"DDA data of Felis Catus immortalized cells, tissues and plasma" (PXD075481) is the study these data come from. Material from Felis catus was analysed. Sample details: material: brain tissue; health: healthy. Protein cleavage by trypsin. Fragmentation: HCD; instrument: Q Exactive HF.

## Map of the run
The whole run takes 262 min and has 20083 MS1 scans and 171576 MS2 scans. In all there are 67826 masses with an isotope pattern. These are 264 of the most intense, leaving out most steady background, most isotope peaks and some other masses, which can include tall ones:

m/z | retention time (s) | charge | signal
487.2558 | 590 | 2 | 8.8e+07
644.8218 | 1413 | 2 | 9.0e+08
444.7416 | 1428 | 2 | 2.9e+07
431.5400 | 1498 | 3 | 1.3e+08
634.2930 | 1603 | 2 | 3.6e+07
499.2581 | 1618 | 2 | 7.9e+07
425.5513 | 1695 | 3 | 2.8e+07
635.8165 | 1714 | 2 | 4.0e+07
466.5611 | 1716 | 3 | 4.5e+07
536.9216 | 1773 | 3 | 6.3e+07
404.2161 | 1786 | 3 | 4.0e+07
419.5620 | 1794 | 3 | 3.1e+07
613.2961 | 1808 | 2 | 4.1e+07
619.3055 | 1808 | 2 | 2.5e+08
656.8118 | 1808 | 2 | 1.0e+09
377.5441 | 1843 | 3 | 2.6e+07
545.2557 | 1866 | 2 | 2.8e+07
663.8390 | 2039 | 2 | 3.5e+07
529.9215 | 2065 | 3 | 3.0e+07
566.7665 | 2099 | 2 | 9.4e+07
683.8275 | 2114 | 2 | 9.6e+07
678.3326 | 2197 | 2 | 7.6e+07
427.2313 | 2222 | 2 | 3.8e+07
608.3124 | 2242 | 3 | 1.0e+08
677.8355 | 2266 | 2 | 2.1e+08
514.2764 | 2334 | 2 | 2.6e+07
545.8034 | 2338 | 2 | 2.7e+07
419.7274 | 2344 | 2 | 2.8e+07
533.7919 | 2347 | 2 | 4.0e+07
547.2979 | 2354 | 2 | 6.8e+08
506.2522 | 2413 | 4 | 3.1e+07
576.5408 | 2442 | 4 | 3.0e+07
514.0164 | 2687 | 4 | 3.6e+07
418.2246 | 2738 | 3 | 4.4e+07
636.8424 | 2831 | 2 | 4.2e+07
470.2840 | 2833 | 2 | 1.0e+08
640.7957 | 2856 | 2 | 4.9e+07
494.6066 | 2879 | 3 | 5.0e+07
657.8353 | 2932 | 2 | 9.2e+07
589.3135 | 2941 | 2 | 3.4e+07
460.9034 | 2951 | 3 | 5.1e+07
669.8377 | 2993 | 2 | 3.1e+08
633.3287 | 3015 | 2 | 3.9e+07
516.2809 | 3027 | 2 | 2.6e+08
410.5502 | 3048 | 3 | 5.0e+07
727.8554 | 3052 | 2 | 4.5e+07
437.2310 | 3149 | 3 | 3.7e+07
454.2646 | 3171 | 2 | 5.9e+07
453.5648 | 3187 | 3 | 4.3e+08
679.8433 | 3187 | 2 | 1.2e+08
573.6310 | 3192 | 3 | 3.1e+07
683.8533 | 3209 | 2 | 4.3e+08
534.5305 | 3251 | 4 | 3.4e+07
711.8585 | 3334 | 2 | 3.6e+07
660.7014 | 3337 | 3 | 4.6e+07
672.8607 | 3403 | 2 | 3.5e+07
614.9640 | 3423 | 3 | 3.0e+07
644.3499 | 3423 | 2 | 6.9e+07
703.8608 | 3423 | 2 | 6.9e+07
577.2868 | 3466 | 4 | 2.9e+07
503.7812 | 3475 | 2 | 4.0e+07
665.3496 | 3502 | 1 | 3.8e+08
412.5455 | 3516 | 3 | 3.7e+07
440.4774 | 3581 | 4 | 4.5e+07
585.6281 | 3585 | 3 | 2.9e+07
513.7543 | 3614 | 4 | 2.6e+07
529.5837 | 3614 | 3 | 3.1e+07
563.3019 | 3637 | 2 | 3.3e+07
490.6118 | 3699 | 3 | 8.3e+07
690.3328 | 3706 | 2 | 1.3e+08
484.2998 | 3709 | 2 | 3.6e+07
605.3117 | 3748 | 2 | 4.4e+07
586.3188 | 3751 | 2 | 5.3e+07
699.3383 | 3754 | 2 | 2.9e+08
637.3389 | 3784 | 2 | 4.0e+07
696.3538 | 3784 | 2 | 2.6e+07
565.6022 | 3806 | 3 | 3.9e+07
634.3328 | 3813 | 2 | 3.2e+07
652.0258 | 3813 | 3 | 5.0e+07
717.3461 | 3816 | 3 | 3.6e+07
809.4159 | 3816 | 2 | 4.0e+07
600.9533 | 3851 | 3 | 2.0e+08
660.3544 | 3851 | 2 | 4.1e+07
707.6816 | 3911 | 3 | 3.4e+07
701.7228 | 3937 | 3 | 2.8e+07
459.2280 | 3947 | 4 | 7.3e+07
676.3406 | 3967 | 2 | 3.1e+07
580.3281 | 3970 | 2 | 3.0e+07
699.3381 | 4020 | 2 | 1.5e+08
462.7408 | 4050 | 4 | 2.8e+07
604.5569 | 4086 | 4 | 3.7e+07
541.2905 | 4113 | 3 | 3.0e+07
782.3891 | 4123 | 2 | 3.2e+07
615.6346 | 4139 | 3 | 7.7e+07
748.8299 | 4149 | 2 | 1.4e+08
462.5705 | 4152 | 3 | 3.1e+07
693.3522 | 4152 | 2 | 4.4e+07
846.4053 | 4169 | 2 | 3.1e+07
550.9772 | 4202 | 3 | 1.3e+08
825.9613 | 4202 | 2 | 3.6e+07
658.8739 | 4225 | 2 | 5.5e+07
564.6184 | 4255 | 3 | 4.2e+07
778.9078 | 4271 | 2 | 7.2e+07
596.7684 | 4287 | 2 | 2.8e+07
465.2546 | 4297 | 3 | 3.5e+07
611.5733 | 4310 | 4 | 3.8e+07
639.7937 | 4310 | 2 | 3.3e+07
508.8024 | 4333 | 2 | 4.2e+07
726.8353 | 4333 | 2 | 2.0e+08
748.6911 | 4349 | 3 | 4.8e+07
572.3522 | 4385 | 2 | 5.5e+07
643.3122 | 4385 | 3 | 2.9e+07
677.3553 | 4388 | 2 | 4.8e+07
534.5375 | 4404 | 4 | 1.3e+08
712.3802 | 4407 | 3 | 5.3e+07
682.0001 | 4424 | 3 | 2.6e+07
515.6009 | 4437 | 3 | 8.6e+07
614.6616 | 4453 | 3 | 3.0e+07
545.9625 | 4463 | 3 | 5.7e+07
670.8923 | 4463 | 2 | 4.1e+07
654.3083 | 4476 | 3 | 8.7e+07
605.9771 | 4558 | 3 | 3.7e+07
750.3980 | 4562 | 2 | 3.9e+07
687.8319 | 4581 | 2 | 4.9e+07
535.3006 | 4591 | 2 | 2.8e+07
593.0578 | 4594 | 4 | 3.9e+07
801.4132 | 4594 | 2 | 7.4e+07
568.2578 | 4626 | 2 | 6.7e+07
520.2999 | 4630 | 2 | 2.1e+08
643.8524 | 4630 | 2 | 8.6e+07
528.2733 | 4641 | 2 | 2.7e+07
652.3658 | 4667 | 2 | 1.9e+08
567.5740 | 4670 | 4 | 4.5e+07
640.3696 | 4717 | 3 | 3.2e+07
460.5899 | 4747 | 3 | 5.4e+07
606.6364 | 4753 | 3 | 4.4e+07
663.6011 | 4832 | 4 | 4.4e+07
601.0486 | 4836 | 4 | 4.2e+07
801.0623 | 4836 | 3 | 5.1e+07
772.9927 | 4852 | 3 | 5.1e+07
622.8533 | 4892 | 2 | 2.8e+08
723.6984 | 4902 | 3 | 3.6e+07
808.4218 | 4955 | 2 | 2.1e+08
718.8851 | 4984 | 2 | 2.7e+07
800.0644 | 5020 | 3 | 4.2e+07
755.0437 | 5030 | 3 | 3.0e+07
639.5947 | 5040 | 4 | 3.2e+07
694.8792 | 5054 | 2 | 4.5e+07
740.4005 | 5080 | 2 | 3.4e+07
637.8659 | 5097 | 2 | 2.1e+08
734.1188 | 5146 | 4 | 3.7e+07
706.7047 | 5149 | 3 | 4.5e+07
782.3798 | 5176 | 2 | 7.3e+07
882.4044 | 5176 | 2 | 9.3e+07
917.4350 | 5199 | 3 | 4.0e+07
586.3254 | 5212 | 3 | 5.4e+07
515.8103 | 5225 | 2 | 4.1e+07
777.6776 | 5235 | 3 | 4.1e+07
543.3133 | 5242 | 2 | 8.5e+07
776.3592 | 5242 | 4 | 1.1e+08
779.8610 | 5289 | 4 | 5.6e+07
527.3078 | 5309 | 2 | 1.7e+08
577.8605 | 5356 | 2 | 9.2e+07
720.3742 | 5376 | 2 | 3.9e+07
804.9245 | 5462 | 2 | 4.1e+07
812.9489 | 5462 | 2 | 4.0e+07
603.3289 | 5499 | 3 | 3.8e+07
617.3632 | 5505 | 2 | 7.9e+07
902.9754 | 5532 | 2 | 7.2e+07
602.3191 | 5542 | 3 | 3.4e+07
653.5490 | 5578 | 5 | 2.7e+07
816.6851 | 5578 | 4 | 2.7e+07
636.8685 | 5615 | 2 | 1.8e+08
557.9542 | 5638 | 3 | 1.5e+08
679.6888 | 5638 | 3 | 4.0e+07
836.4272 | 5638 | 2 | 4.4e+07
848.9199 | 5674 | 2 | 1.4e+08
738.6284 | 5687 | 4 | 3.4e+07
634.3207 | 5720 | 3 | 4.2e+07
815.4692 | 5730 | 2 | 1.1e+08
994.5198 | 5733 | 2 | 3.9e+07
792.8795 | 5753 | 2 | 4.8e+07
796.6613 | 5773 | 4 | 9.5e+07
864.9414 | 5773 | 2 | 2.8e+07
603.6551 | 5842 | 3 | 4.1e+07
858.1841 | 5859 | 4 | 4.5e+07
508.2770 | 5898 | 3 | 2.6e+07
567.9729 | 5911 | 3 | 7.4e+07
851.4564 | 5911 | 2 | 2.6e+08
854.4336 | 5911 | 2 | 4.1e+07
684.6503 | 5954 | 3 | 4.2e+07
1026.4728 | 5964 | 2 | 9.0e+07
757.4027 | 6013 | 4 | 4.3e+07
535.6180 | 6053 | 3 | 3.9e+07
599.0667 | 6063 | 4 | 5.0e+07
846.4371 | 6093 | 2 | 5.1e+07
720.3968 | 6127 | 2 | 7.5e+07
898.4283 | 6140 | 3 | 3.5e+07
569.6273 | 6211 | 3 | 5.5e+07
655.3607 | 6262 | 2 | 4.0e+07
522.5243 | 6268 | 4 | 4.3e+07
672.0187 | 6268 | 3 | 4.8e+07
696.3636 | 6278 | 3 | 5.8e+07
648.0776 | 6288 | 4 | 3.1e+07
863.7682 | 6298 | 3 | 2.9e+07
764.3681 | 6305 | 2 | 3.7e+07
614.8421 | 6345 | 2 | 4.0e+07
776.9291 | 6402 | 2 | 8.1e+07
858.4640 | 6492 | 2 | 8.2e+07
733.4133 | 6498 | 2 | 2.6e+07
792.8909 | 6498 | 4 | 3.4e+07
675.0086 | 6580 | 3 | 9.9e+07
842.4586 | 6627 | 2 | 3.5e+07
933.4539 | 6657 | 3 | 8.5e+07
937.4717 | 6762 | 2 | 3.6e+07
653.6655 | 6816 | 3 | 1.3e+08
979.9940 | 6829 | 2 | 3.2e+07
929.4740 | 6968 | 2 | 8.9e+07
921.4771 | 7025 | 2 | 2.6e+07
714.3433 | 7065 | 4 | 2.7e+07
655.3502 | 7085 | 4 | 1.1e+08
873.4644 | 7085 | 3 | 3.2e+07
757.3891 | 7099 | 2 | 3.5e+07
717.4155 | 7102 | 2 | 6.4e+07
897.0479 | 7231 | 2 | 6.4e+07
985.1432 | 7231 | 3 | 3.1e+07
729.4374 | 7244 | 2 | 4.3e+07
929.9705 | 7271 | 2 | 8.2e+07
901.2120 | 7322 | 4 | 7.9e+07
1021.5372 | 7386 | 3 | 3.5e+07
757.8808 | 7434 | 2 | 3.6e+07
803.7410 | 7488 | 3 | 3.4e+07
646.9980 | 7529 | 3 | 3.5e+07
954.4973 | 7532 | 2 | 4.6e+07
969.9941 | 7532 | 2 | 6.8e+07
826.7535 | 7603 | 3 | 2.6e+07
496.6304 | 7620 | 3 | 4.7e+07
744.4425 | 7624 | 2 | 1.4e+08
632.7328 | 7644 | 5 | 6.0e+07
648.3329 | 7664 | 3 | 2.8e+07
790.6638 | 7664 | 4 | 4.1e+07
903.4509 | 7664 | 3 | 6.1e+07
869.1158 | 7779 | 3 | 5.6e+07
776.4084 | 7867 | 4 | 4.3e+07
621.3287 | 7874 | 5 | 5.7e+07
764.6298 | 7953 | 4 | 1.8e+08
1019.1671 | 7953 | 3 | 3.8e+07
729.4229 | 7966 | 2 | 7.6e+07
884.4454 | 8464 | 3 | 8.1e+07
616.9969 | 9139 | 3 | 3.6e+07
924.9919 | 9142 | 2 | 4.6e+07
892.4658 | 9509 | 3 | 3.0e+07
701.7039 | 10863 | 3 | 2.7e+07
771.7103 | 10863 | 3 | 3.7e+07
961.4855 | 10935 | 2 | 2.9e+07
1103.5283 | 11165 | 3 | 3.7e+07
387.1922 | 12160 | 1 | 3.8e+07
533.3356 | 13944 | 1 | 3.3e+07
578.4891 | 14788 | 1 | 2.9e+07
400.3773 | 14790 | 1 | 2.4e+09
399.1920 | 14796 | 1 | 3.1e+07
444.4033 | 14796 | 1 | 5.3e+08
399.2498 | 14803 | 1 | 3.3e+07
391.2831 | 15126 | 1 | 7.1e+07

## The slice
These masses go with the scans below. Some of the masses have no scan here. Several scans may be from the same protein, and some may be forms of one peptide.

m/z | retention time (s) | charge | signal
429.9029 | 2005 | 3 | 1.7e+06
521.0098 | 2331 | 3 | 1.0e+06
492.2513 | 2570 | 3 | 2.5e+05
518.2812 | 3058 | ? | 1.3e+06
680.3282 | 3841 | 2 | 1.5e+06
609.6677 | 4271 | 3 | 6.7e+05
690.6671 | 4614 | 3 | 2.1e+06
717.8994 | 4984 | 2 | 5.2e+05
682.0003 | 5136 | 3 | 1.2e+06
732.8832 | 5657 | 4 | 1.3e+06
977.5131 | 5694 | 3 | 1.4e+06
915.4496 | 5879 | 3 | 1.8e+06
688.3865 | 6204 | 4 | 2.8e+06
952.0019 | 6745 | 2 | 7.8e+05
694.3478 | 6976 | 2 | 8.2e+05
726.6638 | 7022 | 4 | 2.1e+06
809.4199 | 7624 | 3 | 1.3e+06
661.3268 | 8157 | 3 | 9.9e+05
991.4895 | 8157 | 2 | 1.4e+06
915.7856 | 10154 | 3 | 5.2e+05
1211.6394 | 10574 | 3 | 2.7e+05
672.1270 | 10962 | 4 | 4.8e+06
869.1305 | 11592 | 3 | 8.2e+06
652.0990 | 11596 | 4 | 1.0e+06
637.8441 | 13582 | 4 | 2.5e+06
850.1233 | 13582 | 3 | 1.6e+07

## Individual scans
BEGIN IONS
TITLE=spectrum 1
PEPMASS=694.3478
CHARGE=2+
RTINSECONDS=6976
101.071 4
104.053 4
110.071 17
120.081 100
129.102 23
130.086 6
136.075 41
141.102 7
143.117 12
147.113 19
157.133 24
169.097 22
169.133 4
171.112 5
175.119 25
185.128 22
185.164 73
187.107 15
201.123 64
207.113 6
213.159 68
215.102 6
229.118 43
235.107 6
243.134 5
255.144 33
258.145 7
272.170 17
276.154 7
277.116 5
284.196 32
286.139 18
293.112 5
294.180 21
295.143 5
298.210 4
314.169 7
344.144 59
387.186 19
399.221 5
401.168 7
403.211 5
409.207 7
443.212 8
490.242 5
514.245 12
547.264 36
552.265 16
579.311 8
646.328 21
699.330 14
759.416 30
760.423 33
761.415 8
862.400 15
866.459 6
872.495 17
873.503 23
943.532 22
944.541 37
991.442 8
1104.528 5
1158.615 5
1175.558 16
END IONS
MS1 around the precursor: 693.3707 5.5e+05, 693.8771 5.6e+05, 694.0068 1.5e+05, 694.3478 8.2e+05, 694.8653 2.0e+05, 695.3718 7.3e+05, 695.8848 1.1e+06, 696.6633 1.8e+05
Matches:
#1 VLALEYFFEEK	fairly confident
Matched peaks: imm F at 120.08 | a2 at 185.16 | b2 at 213.16 | imm Y at 136.08 | b3 at 284.20 | y1-H2O at 129.10 | y3-H2O at 387.19 | y1 at 147.11 | y4 at 552.27 | y9 at 1175.56 | y6 at 862.40 | y5 at 699.33 | y7 at 991.44 | int(ALE) at 314.17 | y2 at 276.15 | y2-H2O at 258.15 | y1-NH3 at 130.09 | y8 at 1104.53 | int(LAL) at 298.21

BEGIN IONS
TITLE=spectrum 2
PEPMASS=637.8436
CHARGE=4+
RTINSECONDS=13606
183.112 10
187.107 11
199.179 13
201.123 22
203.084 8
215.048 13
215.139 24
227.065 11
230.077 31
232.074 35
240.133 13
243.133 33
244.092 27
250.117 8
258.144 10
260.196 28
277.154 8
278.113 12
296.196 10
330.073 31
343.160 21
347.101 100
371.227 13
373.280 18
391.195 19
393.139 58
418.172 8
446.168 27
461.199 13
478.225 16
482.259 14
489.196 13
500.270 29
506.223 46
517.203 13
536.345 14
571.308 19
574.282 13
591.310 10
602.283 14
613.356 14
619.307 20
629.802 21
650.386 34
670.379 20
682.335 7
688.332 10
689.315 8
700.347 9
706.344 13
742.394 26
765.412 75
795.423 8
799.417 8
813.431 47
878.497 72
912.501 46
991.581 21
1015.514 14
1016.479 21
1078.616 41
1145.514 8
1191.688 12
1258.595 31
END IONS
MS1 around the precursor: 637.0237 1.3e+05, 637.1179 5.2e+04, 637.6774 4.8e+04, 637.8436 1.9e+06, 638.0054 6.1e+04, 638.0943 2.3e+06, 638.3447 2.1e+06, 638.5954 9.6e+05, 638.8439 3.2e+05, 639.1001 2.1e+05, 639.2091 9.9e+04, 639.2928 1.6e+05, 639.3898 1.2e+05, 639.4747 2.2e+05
Matches:
#1 IEKELEAVCQDVLSLLDNYLIK	confident
Matched peaks: int(CQD) at 347.10 | y6 at 765.41 | y7 at 878.50 | int(DNY) at 393.14 | b7 at 813.43 | int(LDNY) at 506.22 | b8 at 912.50 | y9 at 1078.62 | int(CQ) at 232.07 | y5 at 650.39 | b2 at 243.13 | b11 at 1258.60 | int(DN) at 230.08 | b4 at 500.27 | y2 at 260.20 | int(QD) at 244.09 | int(VCQD) at 446.17 | b6 at 742.39 | a2 at 215.14 | int(LS) at 201.12 | y8 at 991.58 | int(QDV) at 343.16 | b11^2 at 629.80 | int(NYL) at 391.20 | y3 at 373.28 | y4 at 536.35 | b5 at 613.36 | b4-H2O at 482.26 | b9 at 1015.51 | int(EK-H2O) at 240.13 | b3 at 371.23 | y10 at 1191.69 | int(NY) at 278.11 | int(EK) at 258.14 | int(LS-H2O) at 183.11 | b7-H2O at 795.42 | int(YL) at 277.15 | int(NY-CO) at 250.12 | int(VC) at 203.08

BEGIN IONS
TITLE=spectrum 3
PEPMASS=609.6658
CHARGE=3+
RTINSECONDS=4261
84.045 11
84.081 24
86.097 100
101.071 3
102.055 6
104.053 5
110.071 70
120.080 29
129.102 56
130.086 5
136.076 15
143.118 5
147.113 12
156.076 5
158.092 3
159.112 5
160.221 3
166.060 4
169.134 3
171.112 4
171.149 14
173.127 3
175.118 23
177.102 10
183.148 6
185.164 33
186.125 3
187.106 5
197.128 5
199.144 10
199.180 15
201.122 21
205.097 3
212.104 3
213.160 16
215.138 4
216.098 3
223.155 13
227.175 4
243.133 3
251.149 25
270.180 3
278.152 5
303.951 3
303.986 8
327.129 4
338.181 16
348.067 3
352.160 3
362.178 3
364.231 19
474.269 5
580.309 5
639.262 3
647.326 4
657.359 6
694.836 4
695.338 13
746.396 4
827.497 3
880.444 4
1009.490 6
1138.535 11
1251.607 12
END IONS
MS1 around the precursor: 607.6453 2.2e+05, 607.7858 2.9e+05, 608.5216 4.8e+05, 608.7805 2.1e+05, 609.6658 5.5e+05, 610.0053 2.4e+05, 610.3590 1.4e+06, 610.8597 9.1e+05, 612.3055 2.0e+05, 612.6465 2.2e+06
Matches:
#1 VLLLHLEEGKDLEYR	confident
Matched peaks: imm L/I at 86.10 | imm H at 110.07 | a2 at 185.16 | int(LH) at 251.15 | imm K-NH3 at 84.08 | y1 at 175.12 | int(LLH) at 364.23 | y2 at 338.18 | b2 at 213.16 | imm Y at 136.08 | int(LL-CO) at 199.18 | int(LH-CO) at 223.16 | y5 at 695.34 | y10 at 1251.61 | y9 at 1138.54 | imm E-H2O at 84.05 | y8 at 1009.49 | imm E at 102.06 | y4 at 580.31 | y11^2 at 694.84 | y7 at 880.44 | int(LE-CO) at 215.14 | int(LL) at 227.18 | int(GK) at 186.13 | y1-NH3 at 158.09 | int(LE) at 243.13

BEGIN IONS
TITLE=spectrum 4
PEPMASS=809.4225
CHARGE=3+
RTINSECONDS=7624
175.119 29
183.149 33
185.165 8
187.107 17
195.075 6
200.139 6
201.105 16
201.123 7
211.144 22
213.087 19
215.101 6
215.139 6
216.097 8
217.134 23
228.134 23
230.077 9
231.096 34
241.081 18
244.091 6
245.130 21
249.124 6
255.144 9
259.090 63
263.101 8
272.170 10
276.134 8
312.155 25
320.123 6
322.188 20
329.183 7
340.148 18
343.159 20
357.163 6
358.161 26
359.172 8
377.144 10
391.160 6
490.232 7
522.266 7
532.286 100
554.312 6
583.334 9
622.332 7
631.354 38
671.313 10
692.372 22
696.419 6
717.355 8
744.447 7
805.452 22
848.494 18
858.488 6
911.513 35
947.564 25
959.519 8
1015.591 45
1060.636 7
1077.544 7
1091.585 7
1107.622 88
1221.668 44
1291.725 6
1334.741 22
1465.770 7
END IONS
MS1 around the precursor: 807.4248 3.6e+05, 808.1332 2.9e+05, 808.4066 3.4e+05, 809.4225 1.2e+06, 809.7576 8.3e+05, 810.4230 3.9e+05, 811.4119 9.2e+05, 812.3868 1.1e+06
Matches:
#1 EEVIFDNLMLNPVSQLSHAIR at M+1	fairly confident
#2 EEVIFDN[+0.9840]LMLNPVSQLSHAIR	doubtful
Either deamidation, or the instrument picked a heavier isotope.
Matched peaks (first sequence): y10 at 1107.62 | b2 at 259.09 | y11 at 1221.67 | y8 at 911.51 | a2 at 231.10 | y1 at 175.12 | b3 at 358.16 | y12 at 1334.74 | int(HAI) at 322.19 | int(DNL) at 343.16 | b2-H2O at 241.08 | b3-H2O at 340.15 | int(FDN) at 377.14 | y5 at 583.33 | int(NLM) at 359.17 | int(IFDN) at 490.23 | int(SQL) at 329.18 | y13 at 1465.77 | y6 at 696.42 | y10^2 at 554.31

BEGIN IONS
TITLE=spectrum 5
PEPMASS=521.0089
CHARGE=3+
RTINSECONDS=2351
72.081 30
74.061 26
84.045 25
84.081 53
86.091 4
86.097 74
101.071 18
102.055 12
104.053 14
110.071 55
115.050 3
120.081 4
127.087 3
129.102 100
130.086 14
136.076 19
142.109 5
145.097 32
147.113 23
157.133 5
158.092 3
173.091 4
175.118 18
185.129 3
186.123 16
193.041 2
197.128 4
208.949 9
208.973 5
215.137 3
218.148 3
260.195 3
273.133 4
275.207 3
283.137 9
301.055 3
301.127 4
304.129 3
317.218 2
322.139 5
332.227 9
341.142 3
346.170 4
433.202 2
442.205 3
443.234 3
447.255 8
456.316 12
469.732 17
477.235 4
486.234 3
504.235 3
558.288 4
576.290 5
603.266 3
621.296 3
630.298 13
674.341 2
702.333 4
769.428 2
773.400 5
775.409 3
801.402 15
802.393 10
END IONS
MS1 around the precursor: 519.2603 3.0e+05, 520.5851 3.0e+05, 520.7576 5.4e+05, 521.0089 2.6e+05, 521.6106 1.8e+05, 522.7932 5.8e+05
Matches: unassigned

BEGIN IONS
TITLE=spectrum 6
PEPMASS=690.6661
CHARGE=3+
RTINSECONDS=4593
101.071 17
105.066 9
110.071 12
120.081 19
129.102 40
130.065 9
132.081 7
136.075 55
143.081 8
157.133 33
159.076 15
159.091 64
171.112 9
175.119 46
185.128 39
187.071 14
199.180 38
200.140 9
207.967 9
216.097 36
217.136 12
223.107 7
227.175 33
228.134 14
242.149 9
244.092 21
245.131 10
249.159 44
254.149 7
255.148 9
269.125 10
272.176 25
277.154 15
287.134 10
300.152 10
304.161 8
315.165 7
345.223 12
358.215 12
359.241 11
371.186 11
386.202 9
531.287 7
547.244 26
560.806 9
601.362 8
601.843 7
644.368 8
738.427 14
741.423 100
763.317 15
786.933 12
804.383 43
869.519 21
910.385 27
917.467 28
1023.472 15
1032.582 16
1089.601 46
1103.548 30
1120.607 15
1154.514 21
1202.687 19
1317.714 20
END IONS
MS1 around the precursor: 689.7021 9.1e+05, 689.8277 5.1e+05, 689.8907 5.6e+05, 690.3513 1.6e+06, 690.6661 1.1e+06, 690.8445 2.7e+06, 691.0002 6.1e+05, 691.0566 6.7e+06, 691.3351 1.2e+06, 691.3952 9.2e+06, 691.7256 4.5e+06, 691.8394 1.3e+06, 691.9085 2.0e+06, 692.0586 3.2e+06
Matches:
#1 DAGANFSASEPDAVHVVLDR	fairly confident
Matched peaks: y1 at 175.12 | a3 at 216.10 | b3 at 244.09 | imm F at 120.08 | y10 at 1120.61 | a2 at 159.08 | b2 at 187.07 | y6 at 738.43 | imm H at 110.07 | y10^2 at 560.81 | y3-NH3 at 386.20 | y5 at 601.36
Probably mixed in: IASQVAALDLGYKPGVEAIR, charge 3, m/z 691.06; its peaks: b2 at 185.13 | y3 at 359.24 | y6 at 644.37 | y7 at 741.42 | y8 at 869.52 | y9 at 1032.58 | y10 at 1089.60 | y11 at 1202.69 | y12 at 1317.71

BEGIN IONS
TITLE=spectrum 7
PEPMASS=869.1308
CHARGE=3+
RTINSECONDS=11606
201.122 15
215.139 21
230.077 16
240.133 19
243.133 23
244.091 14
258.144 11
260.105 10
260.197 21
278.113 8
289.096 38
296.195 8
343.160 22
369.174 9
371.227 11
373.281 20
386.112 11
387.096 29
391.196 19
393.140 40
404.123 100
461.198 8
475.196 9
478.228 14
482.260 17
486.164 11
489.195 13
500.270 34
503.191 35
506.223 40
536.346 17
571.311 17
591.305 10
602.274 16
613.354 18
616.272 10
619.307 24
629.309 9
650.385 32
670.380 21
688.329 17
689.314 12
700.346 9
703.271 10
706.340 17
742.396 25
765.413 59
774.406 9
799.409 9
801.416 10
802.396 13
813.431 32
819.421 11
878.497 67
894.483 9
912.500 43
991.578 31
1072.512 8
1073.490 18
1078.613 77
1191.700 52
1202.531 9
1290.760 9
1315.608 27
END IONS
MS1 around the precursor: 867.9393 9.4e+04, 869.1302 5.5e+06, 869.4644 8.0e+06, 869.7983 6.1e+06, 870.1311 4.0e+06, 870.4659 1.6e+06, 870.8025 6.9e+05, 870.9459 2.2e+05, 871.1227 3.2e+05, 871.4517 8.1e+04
Relative to scan 2, the neutral mass is about 57.03 Da heavier. The peaks in common include scan 2's y3, y4, y5, y6, y7, y8, y9 and y10. Shifted by that mass: that scan's b11 to 1315.61.
Matches:
#1 IEKELEAVC[+57.0215]QDVLSLLDNYLIK	confident
Matched peaks: int(C[+57.0215]QD) at 404.12 | y9 at 1078.61 | y7 at 878.50 | y6 at 765.41 | y10 at 1191.70 | b8 at 912.50 | int(DNY) at 393.14 | int(LDNY) at 506.22 | int(C[+57.0215]Q) at 289.10 | int(VC[+57.0215]QD) at 503.19 | b4 at 500.27 | y5 at 650.39 | b7 at 813.43 | y8 at 991.58 | b11 at 1315.61 | b6 at 742.40 | b2 at 243.13 | int(QDV) at 343.16 | a2 at 215.14 | y2 at 260.20 | y3 at 373.28 | int(EK-H2O) at 240.13 | int(NYL) at 391.20 | b5 at 613.35 | b4-H2O at 482.26 | y4 at 536.35 | int(DN) at 230.08 | int(LS) at 201.12 | int(QD) at 244.09 | b3 at 371.23 | int(EK) at 258.14 | int(VC[+57.0215]) at 260.11 | b8-H2O at 894.48 | y11 at 1290.76 | int(NY) at 278.11

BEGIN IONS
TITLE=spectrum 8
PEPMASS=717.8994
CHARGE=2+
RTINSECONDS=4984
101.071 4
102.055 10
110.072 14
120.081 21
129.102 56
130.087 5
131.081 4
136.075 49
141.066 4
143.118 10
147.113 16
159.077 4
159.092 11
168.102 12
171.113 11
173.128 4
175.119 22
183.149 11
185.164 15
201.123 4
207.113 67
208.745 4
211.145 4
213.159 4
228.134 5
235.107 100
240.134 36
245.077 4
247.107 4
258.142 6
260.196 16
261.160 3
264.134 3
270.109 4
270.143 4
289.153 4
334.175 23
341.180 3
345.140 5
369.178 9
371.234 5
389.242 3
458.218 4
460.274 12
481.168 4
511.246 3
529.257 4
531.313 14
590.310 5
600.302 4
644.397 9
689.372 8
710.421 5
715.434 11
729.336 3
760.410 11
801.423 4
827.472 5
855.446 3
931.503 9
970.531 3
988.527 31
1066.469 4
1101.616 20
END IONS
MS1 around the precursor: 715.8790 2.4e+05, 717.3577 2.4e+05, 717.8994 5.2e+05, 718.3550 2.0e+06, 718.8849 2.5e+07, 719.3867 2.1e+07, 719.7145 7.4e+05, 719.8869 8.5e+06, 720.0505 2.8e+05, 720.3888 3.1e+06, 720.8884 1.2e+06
Matches:
#1 AYVLGSEALAAELK	confident
Matched peaks: b2 at 235.11 | a2 at 207.11 | y1-H2O at 129.10 | imm Y at 136.08 | int(LGS-H2O) at 240.13 | y10 at 988.53 | b3 at 334.18 | y11 at 1101.62 | y1 at 147.11 | y2 at 260.20 | int(VL-CO) at 185.16 | y5 at 531.31 | y4 at 460.27 | y7 at 715.43 | int(LG) at 171.11 | imm E at 102.06 | int(LG-CO) at 143.12 | y6 at 644.40 | y9 at 931.50 | int(LGS) at 258.14 | y1-NH3 at 130.09 | int(GSEA) at 345.14 | int(VL) at 213.16 | y3 at 389.24

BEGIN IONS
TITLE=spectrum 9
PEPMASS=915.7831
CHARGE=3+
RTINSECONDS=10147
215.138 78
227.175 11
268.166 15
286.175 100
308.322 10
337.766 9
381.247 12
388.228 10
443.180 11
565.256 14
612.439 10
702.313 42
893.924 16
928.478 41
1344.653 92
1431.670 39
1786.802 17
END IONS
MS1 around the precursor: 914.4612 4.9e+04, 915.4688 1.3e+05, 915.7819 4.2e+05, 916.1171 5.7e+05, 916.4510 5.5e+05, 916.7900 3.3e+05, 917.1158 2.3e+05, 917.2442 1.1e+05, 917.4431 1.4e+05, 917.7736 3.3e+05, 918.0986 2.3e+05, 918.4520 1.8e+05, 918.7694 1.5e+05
Matches:
#1 TLALLAFDNPEESPFGDLLHMMQR	fairly confident
Matched peaks: b3 at 286.18 | y11 at 1344.65 | b2 at 215.14 | y5 at 702.31 | y7 at 928.48 | y12 at 1431.67 | y15 at 1786.80 | y15^2 at 893.92 | b3-H2O at 268.17 | y4 at 565.26 | b4-H2O at 381.25 | int(LL) at 227.18

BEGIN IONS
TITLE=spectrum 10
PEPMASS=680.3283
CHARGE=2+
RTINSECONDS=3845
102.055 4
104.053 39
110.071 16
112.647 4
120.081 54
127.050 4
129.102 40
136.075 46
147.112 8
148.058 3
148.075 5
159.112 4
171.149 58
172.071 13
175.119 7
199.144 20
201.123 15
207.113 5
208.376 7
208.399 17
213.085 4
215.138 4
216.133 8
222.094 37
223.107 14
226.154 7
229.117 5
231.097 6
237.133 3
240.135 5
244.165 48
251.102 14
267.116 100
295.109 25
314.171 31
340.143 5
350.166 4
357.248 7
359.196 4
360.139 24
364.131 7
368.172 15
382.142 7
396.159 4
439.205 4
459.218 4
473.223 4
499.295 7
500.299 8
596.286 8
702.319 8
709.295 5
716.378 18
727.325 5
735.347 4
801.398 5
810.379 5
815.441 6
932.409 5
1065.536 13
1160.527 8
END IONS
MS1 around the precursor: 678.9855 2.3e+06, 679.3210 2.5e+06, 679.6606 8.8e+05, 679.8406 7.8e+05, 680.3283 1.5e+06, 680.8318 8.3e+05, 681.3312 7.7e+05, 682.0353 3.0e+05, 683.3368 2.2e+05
Matches:
#1 MYSYVTEELPK	confident
Matched peaks: a2 at 267.12 | y2 at 244.17 | imm Y at 136.08 | y1-H2O at 129.10 | imm M at 104.05 | b2 at 295.11 | int(TEE) at 360.14 | y6 at 716.38 | y9 at 1065.54 | y1 at 147.11 | b3 at 382.14 | y3 at 357.25 | b3-H2O at 364.13 | y2-H2O at 226.15 | y7 at 815.44 | int(SYV) at 350.17 | int(TEEL) at 473.22 | imm E at 102.06

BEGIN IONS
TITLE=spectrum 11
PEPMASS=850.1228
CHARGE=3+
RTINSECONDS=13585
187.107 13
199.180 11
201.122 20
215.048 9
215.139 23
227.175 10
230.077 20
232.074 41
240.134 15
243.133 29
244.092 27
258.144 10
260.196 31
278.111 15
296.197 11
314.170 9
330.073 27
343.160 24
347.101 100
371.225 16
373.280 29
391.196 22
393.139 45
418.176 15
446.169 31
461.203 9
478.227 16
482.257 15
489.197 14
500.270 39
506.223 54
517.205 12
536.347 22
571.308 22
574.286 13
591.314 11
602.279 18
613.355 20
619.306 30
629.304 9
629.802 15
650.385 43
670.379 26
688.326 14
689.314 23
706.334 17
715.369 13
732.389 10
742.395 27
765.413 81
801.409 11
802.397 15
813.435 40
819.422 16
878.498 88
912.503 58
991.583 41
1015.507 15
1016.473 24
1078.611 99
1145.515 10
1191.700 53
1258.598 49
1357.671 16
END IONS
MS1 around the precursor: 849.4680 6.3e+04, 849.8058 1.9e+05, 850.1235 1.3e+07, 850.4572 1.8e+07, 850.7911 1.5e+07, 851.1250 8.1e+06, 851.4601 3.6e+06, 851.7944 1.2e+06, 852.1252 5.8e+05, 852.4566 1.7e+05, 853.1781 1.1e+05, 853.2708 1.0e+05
Same neutral mass as scan 2, in a different charge state and at about the same time. Shared peaks include scan 2's y3, y4, y5, y6, y7, y8, y9 and y10.
Matches:
#1 IEKELEAVCQDVLSLLDNYLIK	confident
Matched peaks: int(CQD) at 347.10 | y9 at 1078.61 | y7 at 878.50 | y6 at 765.41 | b8 at 912.50 | int(LDNY) at 506.22 | y10 at 1191.70 | b11 at 1258.60 | int(DNY) at 393.14 | y5 at 650.39 | int(CQ) at 232.07 | y8 at 991.58 | b7 at 813.44 | b4 at 500.27 | y2 at 260.20 | int(VCQD) at 446.17 | b2 at 243.13 | y3 at 373.28 | int(QD) at 244.09 | b6 at 742.40 | int(QDV) at 343.16 | a2 at 215.14 | int(NYL) at 391.20 | y4 at 536.35 | int(LS) at 201.12 | int(DN) at 230.08 | b5 at 613.36 | b12 at 1357.67 | b3 at 371.23 | int(EK-H2O) at 240.13 | int(NY) at 278.11 | b4-H2O at 482.26 | b11^2 at 629.80 | b9 at 1015.51 | int(LL-CO) at 199.18 | int(LL) at 227.18 | int(EK) at 258.14 | int(LEA) at 314.17

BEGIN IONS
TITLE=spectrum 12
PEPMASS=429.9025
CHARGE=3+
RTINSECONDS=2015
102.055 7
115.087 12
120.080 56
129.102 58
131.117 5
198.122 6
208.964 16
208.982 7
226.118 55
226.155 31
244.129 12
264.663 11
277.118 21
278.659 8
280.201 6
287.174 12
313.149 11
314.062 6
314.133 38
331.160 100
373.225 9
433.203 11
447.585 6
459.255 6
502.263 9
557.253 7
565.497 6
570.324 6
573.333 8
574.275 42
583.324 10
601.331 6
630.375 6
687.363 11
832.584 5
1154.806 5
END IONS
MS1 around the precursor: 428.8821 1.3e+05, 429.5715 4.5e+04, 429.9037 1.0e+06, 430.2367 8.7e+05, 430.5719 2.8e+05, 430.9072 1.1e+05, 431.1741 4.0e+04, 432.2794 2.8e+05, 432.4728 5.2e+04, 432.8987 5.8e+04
Matches: unassigned

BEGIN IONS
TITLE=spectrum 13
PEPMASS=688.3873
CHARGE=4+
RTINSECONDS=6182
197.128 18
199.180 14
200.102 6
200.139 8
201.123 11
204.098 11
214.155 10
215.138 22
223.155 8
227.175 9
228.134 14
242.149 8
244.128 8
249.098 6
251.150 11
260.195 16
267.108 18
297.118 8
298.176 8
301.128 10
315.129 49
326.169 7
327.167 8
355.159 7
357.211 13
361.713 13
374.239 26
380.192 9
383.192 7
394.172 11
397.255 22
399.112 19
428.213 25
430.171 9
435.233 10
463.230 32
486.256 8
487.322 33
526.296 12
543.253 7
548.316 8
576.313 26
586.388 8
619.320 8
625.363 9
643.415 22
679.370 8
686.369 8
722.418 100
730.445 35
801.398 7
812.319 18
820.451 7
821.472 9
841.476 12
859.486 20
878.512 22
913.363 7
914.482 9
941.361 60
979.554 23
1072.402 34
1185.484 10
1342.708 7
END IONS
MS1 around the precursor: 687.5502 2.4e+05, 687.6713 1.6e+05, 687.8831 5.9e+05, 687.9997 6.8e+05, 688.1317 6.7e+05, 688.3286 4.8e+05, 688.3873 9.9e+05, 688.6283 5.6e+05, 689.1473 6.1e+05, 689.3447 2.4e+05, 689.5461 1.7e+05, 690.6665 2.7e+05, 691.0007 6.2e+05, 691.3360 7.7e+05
Matches:
#1 DAQLITVDEKLDITTLTGVPVEHIK at M+2	fairly confident
Matched peaks: y6 at 722.42 | b3 at 315.13 | int(PVEH) at 463.23 | int(PVEHI) at 576.31 | b4 at 428.21 | y9 at 979.55 | y8 at 878.51 | y3 at 397.26 | y2 at 260.20 | int(KLD) at 357.21 | y6^2 at 361.71 | y4 at 526.30 | y5 at 625.36 | int(EHI) at 380.19 | int(DEKL) at 486.26 | b3-H2O at 297.12 | int(PVE) at 326.17

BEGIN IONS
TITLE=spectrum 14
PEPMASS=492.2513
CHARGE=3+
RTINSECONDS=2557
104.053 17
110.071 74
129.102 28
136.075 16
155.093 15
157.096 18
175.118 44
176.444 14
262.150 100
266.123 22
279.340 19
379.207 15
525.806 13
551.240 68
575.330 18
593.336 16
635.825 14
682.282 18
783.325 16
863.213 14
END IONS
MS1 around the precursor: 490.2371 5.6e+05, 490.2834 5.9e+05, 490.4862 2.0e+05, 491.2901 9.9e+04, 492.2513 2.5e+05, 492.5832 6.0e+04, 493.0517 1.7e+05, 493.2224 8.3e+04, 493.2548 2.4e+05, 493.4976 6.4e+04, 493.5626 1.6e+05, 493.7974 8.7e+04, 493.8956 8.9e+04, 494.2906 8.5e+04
Matches:
#1 HQLITVTMSSDSR	confident
Matched peaks: y2 at 262.15 | imm H at 110.07 | y5 at 551.24 | y1 at 175.12 | b2 at 266.12 | y6 at 682.28 | b5-H2O at 575.33 | imm M at 104.05 | y7 at 783.33 | b5 at 593.34 | b3 at 379.21

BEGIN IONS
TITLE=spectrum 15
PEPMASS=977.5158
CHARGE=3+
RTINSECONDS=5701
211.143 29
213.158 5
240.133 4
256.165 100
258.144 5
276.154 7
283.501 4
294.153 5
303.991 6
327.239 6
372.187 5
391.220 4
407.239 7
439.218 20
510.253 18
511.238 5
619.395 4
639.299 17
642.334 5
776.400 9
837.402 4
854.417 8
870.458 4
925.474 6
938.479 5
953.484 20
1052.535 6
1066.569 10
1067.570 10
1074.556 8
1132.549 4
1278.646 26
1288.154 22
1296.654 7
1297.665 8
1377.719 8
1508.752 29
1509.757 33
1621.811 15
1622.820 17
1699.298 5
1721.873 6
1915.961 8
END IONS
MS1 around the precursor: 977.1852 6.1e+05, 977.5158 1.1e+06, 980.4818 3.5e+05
Matches:
#1 AALVGGTTMVIGHVLPDKETSLVEAYEK at M+2	fairly confident
Matched peaks: b3 at 256.17 | y13+i at 1509.76 | int(LP) at 211.14 | y13 at 1508.75 | y11-H2O at 1278.65 | y3 at 439.22 | y4 at 510.25 | y14+i at 1622.82 | y5 at 639.30 | y14 at 1621.81 | y11+i at 1297.67 | y11 at 1296.65 | y2 at 276.15 | int(VIGH) at 407.24 | int(GHV) at 294.15 | y2-H2O at 258.14 | int(LV) at 213.16 | y8 at 938.48

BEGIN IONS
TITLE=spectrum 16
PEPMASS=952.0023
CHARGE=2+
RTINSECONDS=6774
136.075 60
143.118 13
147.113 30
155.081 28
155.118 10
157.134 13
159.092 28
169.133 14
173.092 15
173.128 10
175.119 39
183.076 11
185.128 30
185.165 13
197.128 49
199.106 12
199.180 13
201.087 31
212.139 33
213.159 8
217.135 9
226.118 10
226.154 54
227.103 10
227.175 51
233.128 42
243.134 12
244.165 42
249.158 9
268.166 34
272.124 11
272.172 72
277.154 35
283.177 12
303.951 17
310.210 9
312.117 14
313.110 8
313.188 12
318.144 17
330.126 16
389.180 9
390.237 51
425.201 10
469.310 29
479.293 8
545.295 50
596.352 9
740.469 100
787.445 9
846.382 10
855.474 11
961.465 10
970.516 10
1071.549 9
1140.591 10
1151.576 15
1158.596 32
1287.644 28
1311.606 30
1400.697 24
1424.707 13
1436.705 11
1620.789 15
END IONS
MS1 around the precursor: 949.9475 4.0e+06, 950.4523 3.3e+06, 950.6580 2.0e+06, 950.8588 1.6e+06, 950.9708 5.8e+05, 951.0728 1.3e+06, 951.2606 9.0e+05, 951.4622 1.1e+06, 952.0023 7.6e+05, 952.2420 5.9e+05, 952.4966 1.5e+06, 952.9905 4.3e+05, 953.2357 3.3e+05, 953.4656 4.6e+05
Matches:
#1 LLYLLESTDDPIIIER	fairly confident
Matched peaks: y6 at 740.47 | imm Y at 136.08 | b3 at 390.24 | b2 at 227.18 | y1 at 175.12 | y10 at 1158.60 | y11 at 1287.64 | a2 at 199.18 | y10-H2O at 1140.59 | y8 at 970.52 | y9 at 1071.55

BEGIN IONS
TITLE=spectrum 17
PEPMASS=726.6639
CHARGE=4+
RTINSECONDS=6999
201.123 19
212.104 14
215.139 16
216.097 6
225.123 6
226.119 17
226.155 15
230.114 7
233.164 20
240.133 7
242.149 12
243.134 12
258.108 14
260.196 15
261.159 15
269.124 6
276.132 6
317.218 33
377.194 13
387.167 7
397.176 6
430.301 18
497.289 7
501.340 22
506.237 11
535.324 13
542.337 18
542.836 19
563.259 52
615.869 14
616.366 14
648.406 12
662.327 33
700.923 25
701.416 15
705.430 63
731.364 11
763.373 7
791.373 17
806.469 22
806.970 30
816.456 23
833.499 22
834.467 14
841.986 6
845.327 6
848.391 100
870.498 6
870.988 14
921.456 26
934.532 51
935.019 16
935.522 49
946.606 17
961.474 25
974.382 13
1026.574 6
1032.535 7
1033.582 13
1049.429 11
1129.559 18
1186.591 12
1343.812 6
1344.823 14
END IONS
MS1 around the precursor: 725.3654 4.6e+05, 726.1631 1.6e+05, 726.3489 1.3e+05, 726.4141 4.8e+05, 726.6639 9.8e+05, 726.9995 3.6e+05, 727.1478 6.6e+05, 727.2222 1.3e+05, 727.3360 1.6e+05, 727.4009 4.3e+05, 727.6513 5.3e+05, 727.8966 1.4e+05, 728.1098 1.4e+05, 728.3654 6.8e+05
Matches:
#1 KPPQLVLGLHFLGPNAGEVTQGFALGIK at M+2	fairly confident
#2 KPPQLVLGLHFLGPNAGEVTQ[+0.9840]GFALGIK at M+1	doubtful
Either deamidation, or the instrument picked a heavier isotope.
Matched peaks (first sequence): y7 at 705.43 | y9 at 934.53 | b18^2+i at 935.52 | y3 at 317.22 | b15^2+i at 806.97 | b13^2 at 700.92 | y8-NH3 at 816.46 | y5 at 501.34 | b15^2 at 806.47 | b10^2+i at 542.84 | y4 at 430.30 | b10^2 at 542.34 | b9 at 946.61 | b18^2 at 935.02 | y2 at 260.20 | b2 at 226.16 | b11^2+i at 616.37 | int(AGE) at 258.11 | b12+i at 1344.82 | b11^2 at 615.87 | int(PPQLV) at 535.32 | y6 at 648.41 | int(ALG) at 242.15 | int(GFA) at 276.13 | int(GPN) at 269.12 | b20-NH3^2 at 1026.57 | b17^2 at 870.50 | b12 at 1343.81 | b16^2 at 841.99

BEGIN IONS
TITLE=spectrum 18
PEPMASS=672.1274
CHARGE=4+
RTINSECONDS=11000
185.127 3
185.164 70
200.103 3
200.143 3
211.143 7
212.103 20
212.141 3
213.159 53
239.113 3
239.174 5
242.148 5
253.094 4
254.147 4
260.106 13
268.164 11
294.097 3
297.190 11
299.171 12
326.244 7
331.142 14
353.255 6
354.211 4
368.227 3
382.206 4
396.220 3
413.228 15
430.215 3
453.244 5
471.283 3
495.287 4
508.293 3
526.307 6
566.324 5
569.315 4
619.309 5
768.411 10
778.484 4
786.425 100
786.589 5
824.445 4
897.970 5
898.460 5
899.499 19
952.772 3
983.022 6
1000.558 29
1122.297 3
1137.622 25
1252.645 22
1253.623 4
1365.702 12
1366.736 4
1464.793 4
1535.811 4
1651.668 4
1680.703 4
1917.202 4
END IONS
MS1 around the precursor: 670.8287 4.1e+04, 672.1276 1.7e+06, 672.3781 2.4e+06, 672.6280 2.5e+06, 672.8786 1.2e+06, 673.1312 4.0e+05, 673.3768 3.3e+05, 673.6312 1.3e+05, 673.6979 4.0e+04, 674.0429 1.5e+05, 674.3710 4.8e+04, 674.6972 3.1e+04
Matches:
#1 LVLAGGPLGLMQAVLDHTIPYLHTR	confident
Matched peaks: y6 at 786.43 | a2 at 185.16 | b2 at 213.16 | y8 at 1000.56 | y9 at 1137.62 | y10 at 1252.65 | int(GGP) at 212.10 | y7 at 899.50 | y3 at 413.23 | int(MQA) at 331.14 | int(MQ) at 260.11 | y11 at 1365.70 | int(QAV) at 299.17 | int(GPL) at 268.16 | y13^2 at 768.41 | b3 at 326.24 | int(PL) at 211.14 | y17^2 at 983.02 | y4 at 526.31 | y15^2 at 897.97 | int(LAG) at 242.15 | b9 at 778.48 | y13 at 1535.81 | y12 at 1464.79 | int(DH) at 253.09 | y9^2 at 569.32 | y4-H2O at 508.29 | int(LA) at 185.13 | int(HT) at 239.11 | int(QA) at 200.10 | int(GLMQ) at 430.22

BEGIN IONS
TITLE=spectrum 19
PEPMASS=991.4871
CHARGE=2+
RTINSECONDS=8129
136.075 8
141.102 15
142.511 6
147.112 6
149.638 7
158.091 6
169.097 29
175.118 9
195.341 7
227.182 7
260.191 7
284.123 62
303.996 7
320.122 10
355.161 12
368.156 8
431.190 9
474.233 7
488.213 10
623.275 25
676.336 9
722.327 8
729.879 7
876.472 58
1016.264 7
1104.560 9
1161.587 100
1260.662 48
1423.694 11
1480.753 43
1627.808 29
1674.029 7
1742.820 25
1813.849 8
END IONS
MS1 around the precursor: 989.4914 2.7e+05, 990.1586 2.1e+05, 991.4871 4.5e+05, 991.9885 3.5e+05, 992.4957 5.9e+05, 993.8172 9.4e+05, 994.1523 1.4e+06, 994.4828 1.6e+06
Matches:
#1 APADFGYVGIDSILEQMR	confident
Matched peaks: y10 at 1161.59 | int(PAD) at 284.12 | y7 at 876.47 | y11 at 1260.66 | y13 at 1480.75 | b2 at 169.10 | y14 at 1627.81 | y15 at 1742.82 | a2 at 141.10 | b4 at 355.16 | int(PADFG) at 488.21 | int(DFG) at 320.12 | int(PADF) at 431.19 | y9 at 1104.56 | y5 at 676.34 | y1 at 175.12 | int(FGY) at 368.16 | imm Y at 136.08 | y16 at 1813.85 | b7 at 722.33 | y1-NH3 at 158.09

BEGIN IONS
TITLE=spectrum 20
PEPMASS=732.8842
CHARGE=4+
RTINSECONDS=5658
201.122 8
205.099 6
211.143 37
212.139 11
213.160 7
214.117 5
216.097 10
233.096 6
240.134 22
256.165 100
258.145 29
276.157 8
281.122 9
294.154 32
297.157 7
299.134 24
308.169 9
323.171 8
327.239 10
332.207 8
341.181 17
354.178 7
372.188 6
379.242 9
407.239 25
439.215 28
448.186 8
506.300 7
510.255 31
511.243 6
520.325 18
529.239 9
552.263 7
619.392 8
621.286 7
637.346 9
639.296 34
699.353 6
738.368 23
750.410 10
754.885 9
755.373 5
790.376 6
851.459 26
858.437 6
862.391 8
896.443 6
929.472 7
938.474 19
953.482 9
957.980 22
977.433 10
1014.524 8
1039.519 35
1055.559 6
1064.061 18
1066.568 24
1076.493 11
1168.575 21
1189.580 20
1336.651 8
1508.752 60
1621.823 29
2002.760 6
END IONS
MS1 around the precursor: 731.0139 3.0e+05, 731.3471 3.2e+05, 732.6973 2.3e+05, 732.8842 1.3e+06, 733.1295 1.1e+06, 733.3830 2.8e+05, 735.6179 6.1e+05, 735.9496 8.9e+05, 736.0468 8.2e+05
Matches:
#1 AALVGGTTMVIGHVLPDKETSLVEAYEK	confident
Matched peaks: b3 at 256.17 | y13 at 1508.75 | int(LP) at 211.14 | y9 at 1039.52 | y5 at 639.30 | int(GHV) at 294.15 | y4 at 510.26 | y2-H2O at 258.15 | y14 at 1621.82 | y3 at 439.22 | y7 at 851.46 | int(VIGH) at 407.24 | y6 at 738.37 | y17^2 at 957.98 | y10 at 1168.58 | y8 at 938.47 | y19^2 at 1064.06 | int(PDK) at 341.18 | int(GGT) at 216.10 | b16-H2O^2 at 750.41 | y13^2 at 754.89 | int(IGH) at 308.17 | y18^2 at 1014.52 | y2 at 276.16 | int(SL) at 201.12 | int(LV) at 213.16 | y16^2 at 929.47 | y5-H2O at 621.29 | int(TM) at 233.10 | int(TM-CO) at 205.10 | y19-NH3^2 at 1055.56 | int(VGG) at 214.12

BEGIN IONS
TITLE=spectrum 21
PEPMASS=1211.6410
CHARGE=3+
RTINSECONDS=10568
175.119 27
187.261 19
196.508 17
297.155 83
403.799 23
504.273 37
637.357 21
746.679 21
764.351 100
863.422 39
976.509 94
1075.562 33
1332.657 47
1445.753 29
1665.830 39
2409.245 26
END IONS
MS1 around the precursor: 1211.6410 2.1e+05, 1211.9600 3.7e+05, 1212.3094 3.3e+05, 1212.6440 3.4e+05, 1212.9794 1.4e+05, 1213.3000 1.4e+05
Matches:
#1 QLGNLGVLGITAPAQYGGSGLGYLEQVLVMEEISR	fairly confident
Matched peaks: y6 at 764.35 | y8 at 976.51 | int(PAQ) at 297.16 | y11 at 1332.66 | y14 at 1665.83 | y7 at 863.42 | y4 at 504.27 | y9 at 1075.56 | y12 at 1445.75 | y1 at 175.12

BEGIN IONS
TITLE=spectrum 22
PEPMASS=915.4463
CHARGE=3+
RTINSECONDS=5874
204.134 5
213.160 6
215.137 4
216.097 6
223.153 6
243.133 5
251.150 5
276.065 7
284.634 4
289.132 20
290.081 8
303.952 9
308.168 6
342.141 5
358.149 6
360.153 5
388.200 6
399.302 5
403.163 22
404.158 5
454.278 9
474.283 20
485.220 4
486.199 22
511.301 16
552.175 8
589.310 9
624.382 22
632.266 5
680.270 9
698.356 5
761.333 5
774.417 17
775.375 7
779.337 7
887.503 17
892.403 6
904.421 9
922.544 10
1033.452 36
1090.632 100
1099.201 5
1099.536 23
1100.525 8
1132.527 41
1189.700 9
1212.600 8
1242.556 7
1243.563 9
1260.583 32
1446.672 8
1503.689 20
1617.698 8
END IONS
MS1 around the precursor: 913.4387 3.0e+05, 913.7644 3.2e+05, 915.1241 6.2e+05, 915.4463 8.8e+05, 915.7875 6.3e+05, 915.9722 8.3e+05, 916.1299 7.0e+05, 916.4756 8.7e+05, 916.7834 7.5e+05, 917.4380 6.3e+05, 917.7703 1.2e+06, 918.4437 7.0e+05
Matches:
#1 GSNTC[+57.0215]ELIFEDC[+57.0215]KVPAANILGHLGK at M+1	fairly confident
Matched peaks: y11 at 1090.63 | int(C[+57.0215]EL) at 403.16 | y6 at 624.38 | y5 at 511.30 | y9 at 922.54 | y12 at 1189.70 | y4 at 454.28 | int(FEDC[+57.0215]) at 552.18 | int(C[+57.0215]KV) at 388.20 | int(LGH) at 308.17 | int(DC[+57.0215]K) at 404.16 | y2 at 204.13 | b4-H2O at 342.14 | b4 at 360.15

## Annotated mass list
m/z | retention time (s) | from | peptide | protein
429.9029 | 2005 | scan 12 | unknown | -
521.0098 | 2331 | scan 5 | unknown | -
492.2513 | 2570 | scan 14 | HQLITVTMSSDSR | PDHX
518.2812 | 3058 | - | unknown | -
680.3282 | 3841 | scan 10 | MYSYVTEELPK | ESD
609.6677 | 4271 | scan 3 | VLLLHLEEGKDLEYR | MYO5A
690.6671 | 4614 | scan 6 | DAGANFSASEPDAVHVVLDR | GATD1
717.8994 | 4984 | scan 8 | AYVLGSEALAAELK | PGP
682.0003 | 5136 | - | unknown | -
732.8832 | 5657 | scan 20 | AALVGGTTMVIGHVLPDKETSLVEAYEK | DPYSL5
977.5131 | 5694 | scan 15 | AALVGGTTMVIGHVLPDKETSLVEAYEK at M+2 | DPYSL5
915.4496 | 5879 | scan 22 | GSNTC[+57.0215]ELIFEDC[+57.0215]KVPAANILGHLGK at M+1 | IVD
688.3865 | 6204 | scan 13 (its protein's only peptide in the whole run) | DAQLITVDEKLDITTLTGVPVEHIK at M+2 | NDUFS4 (rests on one peptide)
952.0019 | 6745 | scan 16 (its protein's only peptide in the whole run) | LLYLLESTDDPIIIER | LYPLA2 (rests on one peptide)
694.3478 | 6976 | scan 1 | VLALEYFFEEK | CPNE6
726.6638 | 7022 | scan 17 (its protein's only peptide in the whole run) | KPPQLVLGLHFLGPNAGEVTQGFALGIK at M+2 | TXNRD2 (rests on one peptide)
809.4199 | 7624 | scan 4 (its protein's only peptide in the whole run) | EEVIFDNLMLNPVSQLSHAIR at M+1 | CEP170B (rests on one peptide)
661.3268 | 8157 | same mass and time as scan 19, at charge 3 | APADFGYVGIDSILEQMR | SEPTIN9
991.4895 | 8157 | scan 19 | APADFGYVGIDSILEQMR | SEPTIN9
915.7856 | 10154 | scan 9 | TLALLAFDNPEESPFGDLLHMMQR | GID8
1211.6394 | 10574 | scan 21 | QLGNLGVLGITAPAQYGGSGLGYLEQVLVMEEISR | IVD
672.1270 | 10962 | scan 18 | LVLAGGPLGLMQAVLDHTIPYLHTR | IVD
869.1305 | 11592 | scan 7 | IEKELEAVC[+57.0215]QDVLSLLDNYLIK | YWHAG
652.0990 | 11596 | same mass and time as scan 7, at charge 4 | IEKELEAVC[+57.0215]QDVLSLLDNYLIK | YWHAG
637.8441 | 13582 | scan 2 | IEKELEAVCQDVLSLLDNYLIK | YWHAG
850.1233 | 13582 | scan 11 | IEKELEAVCQDVLSLLDNYLIK | YWHAG

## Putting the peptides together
- Scans 18, 21 and 22: 3 peptides of Isovaleryl-CoA dehydrogenase, mitochondrial (IVD, A0ABI7Y7Z3). These scans cover residues 89-123, 253-277 and 291-315 of its 429 residues.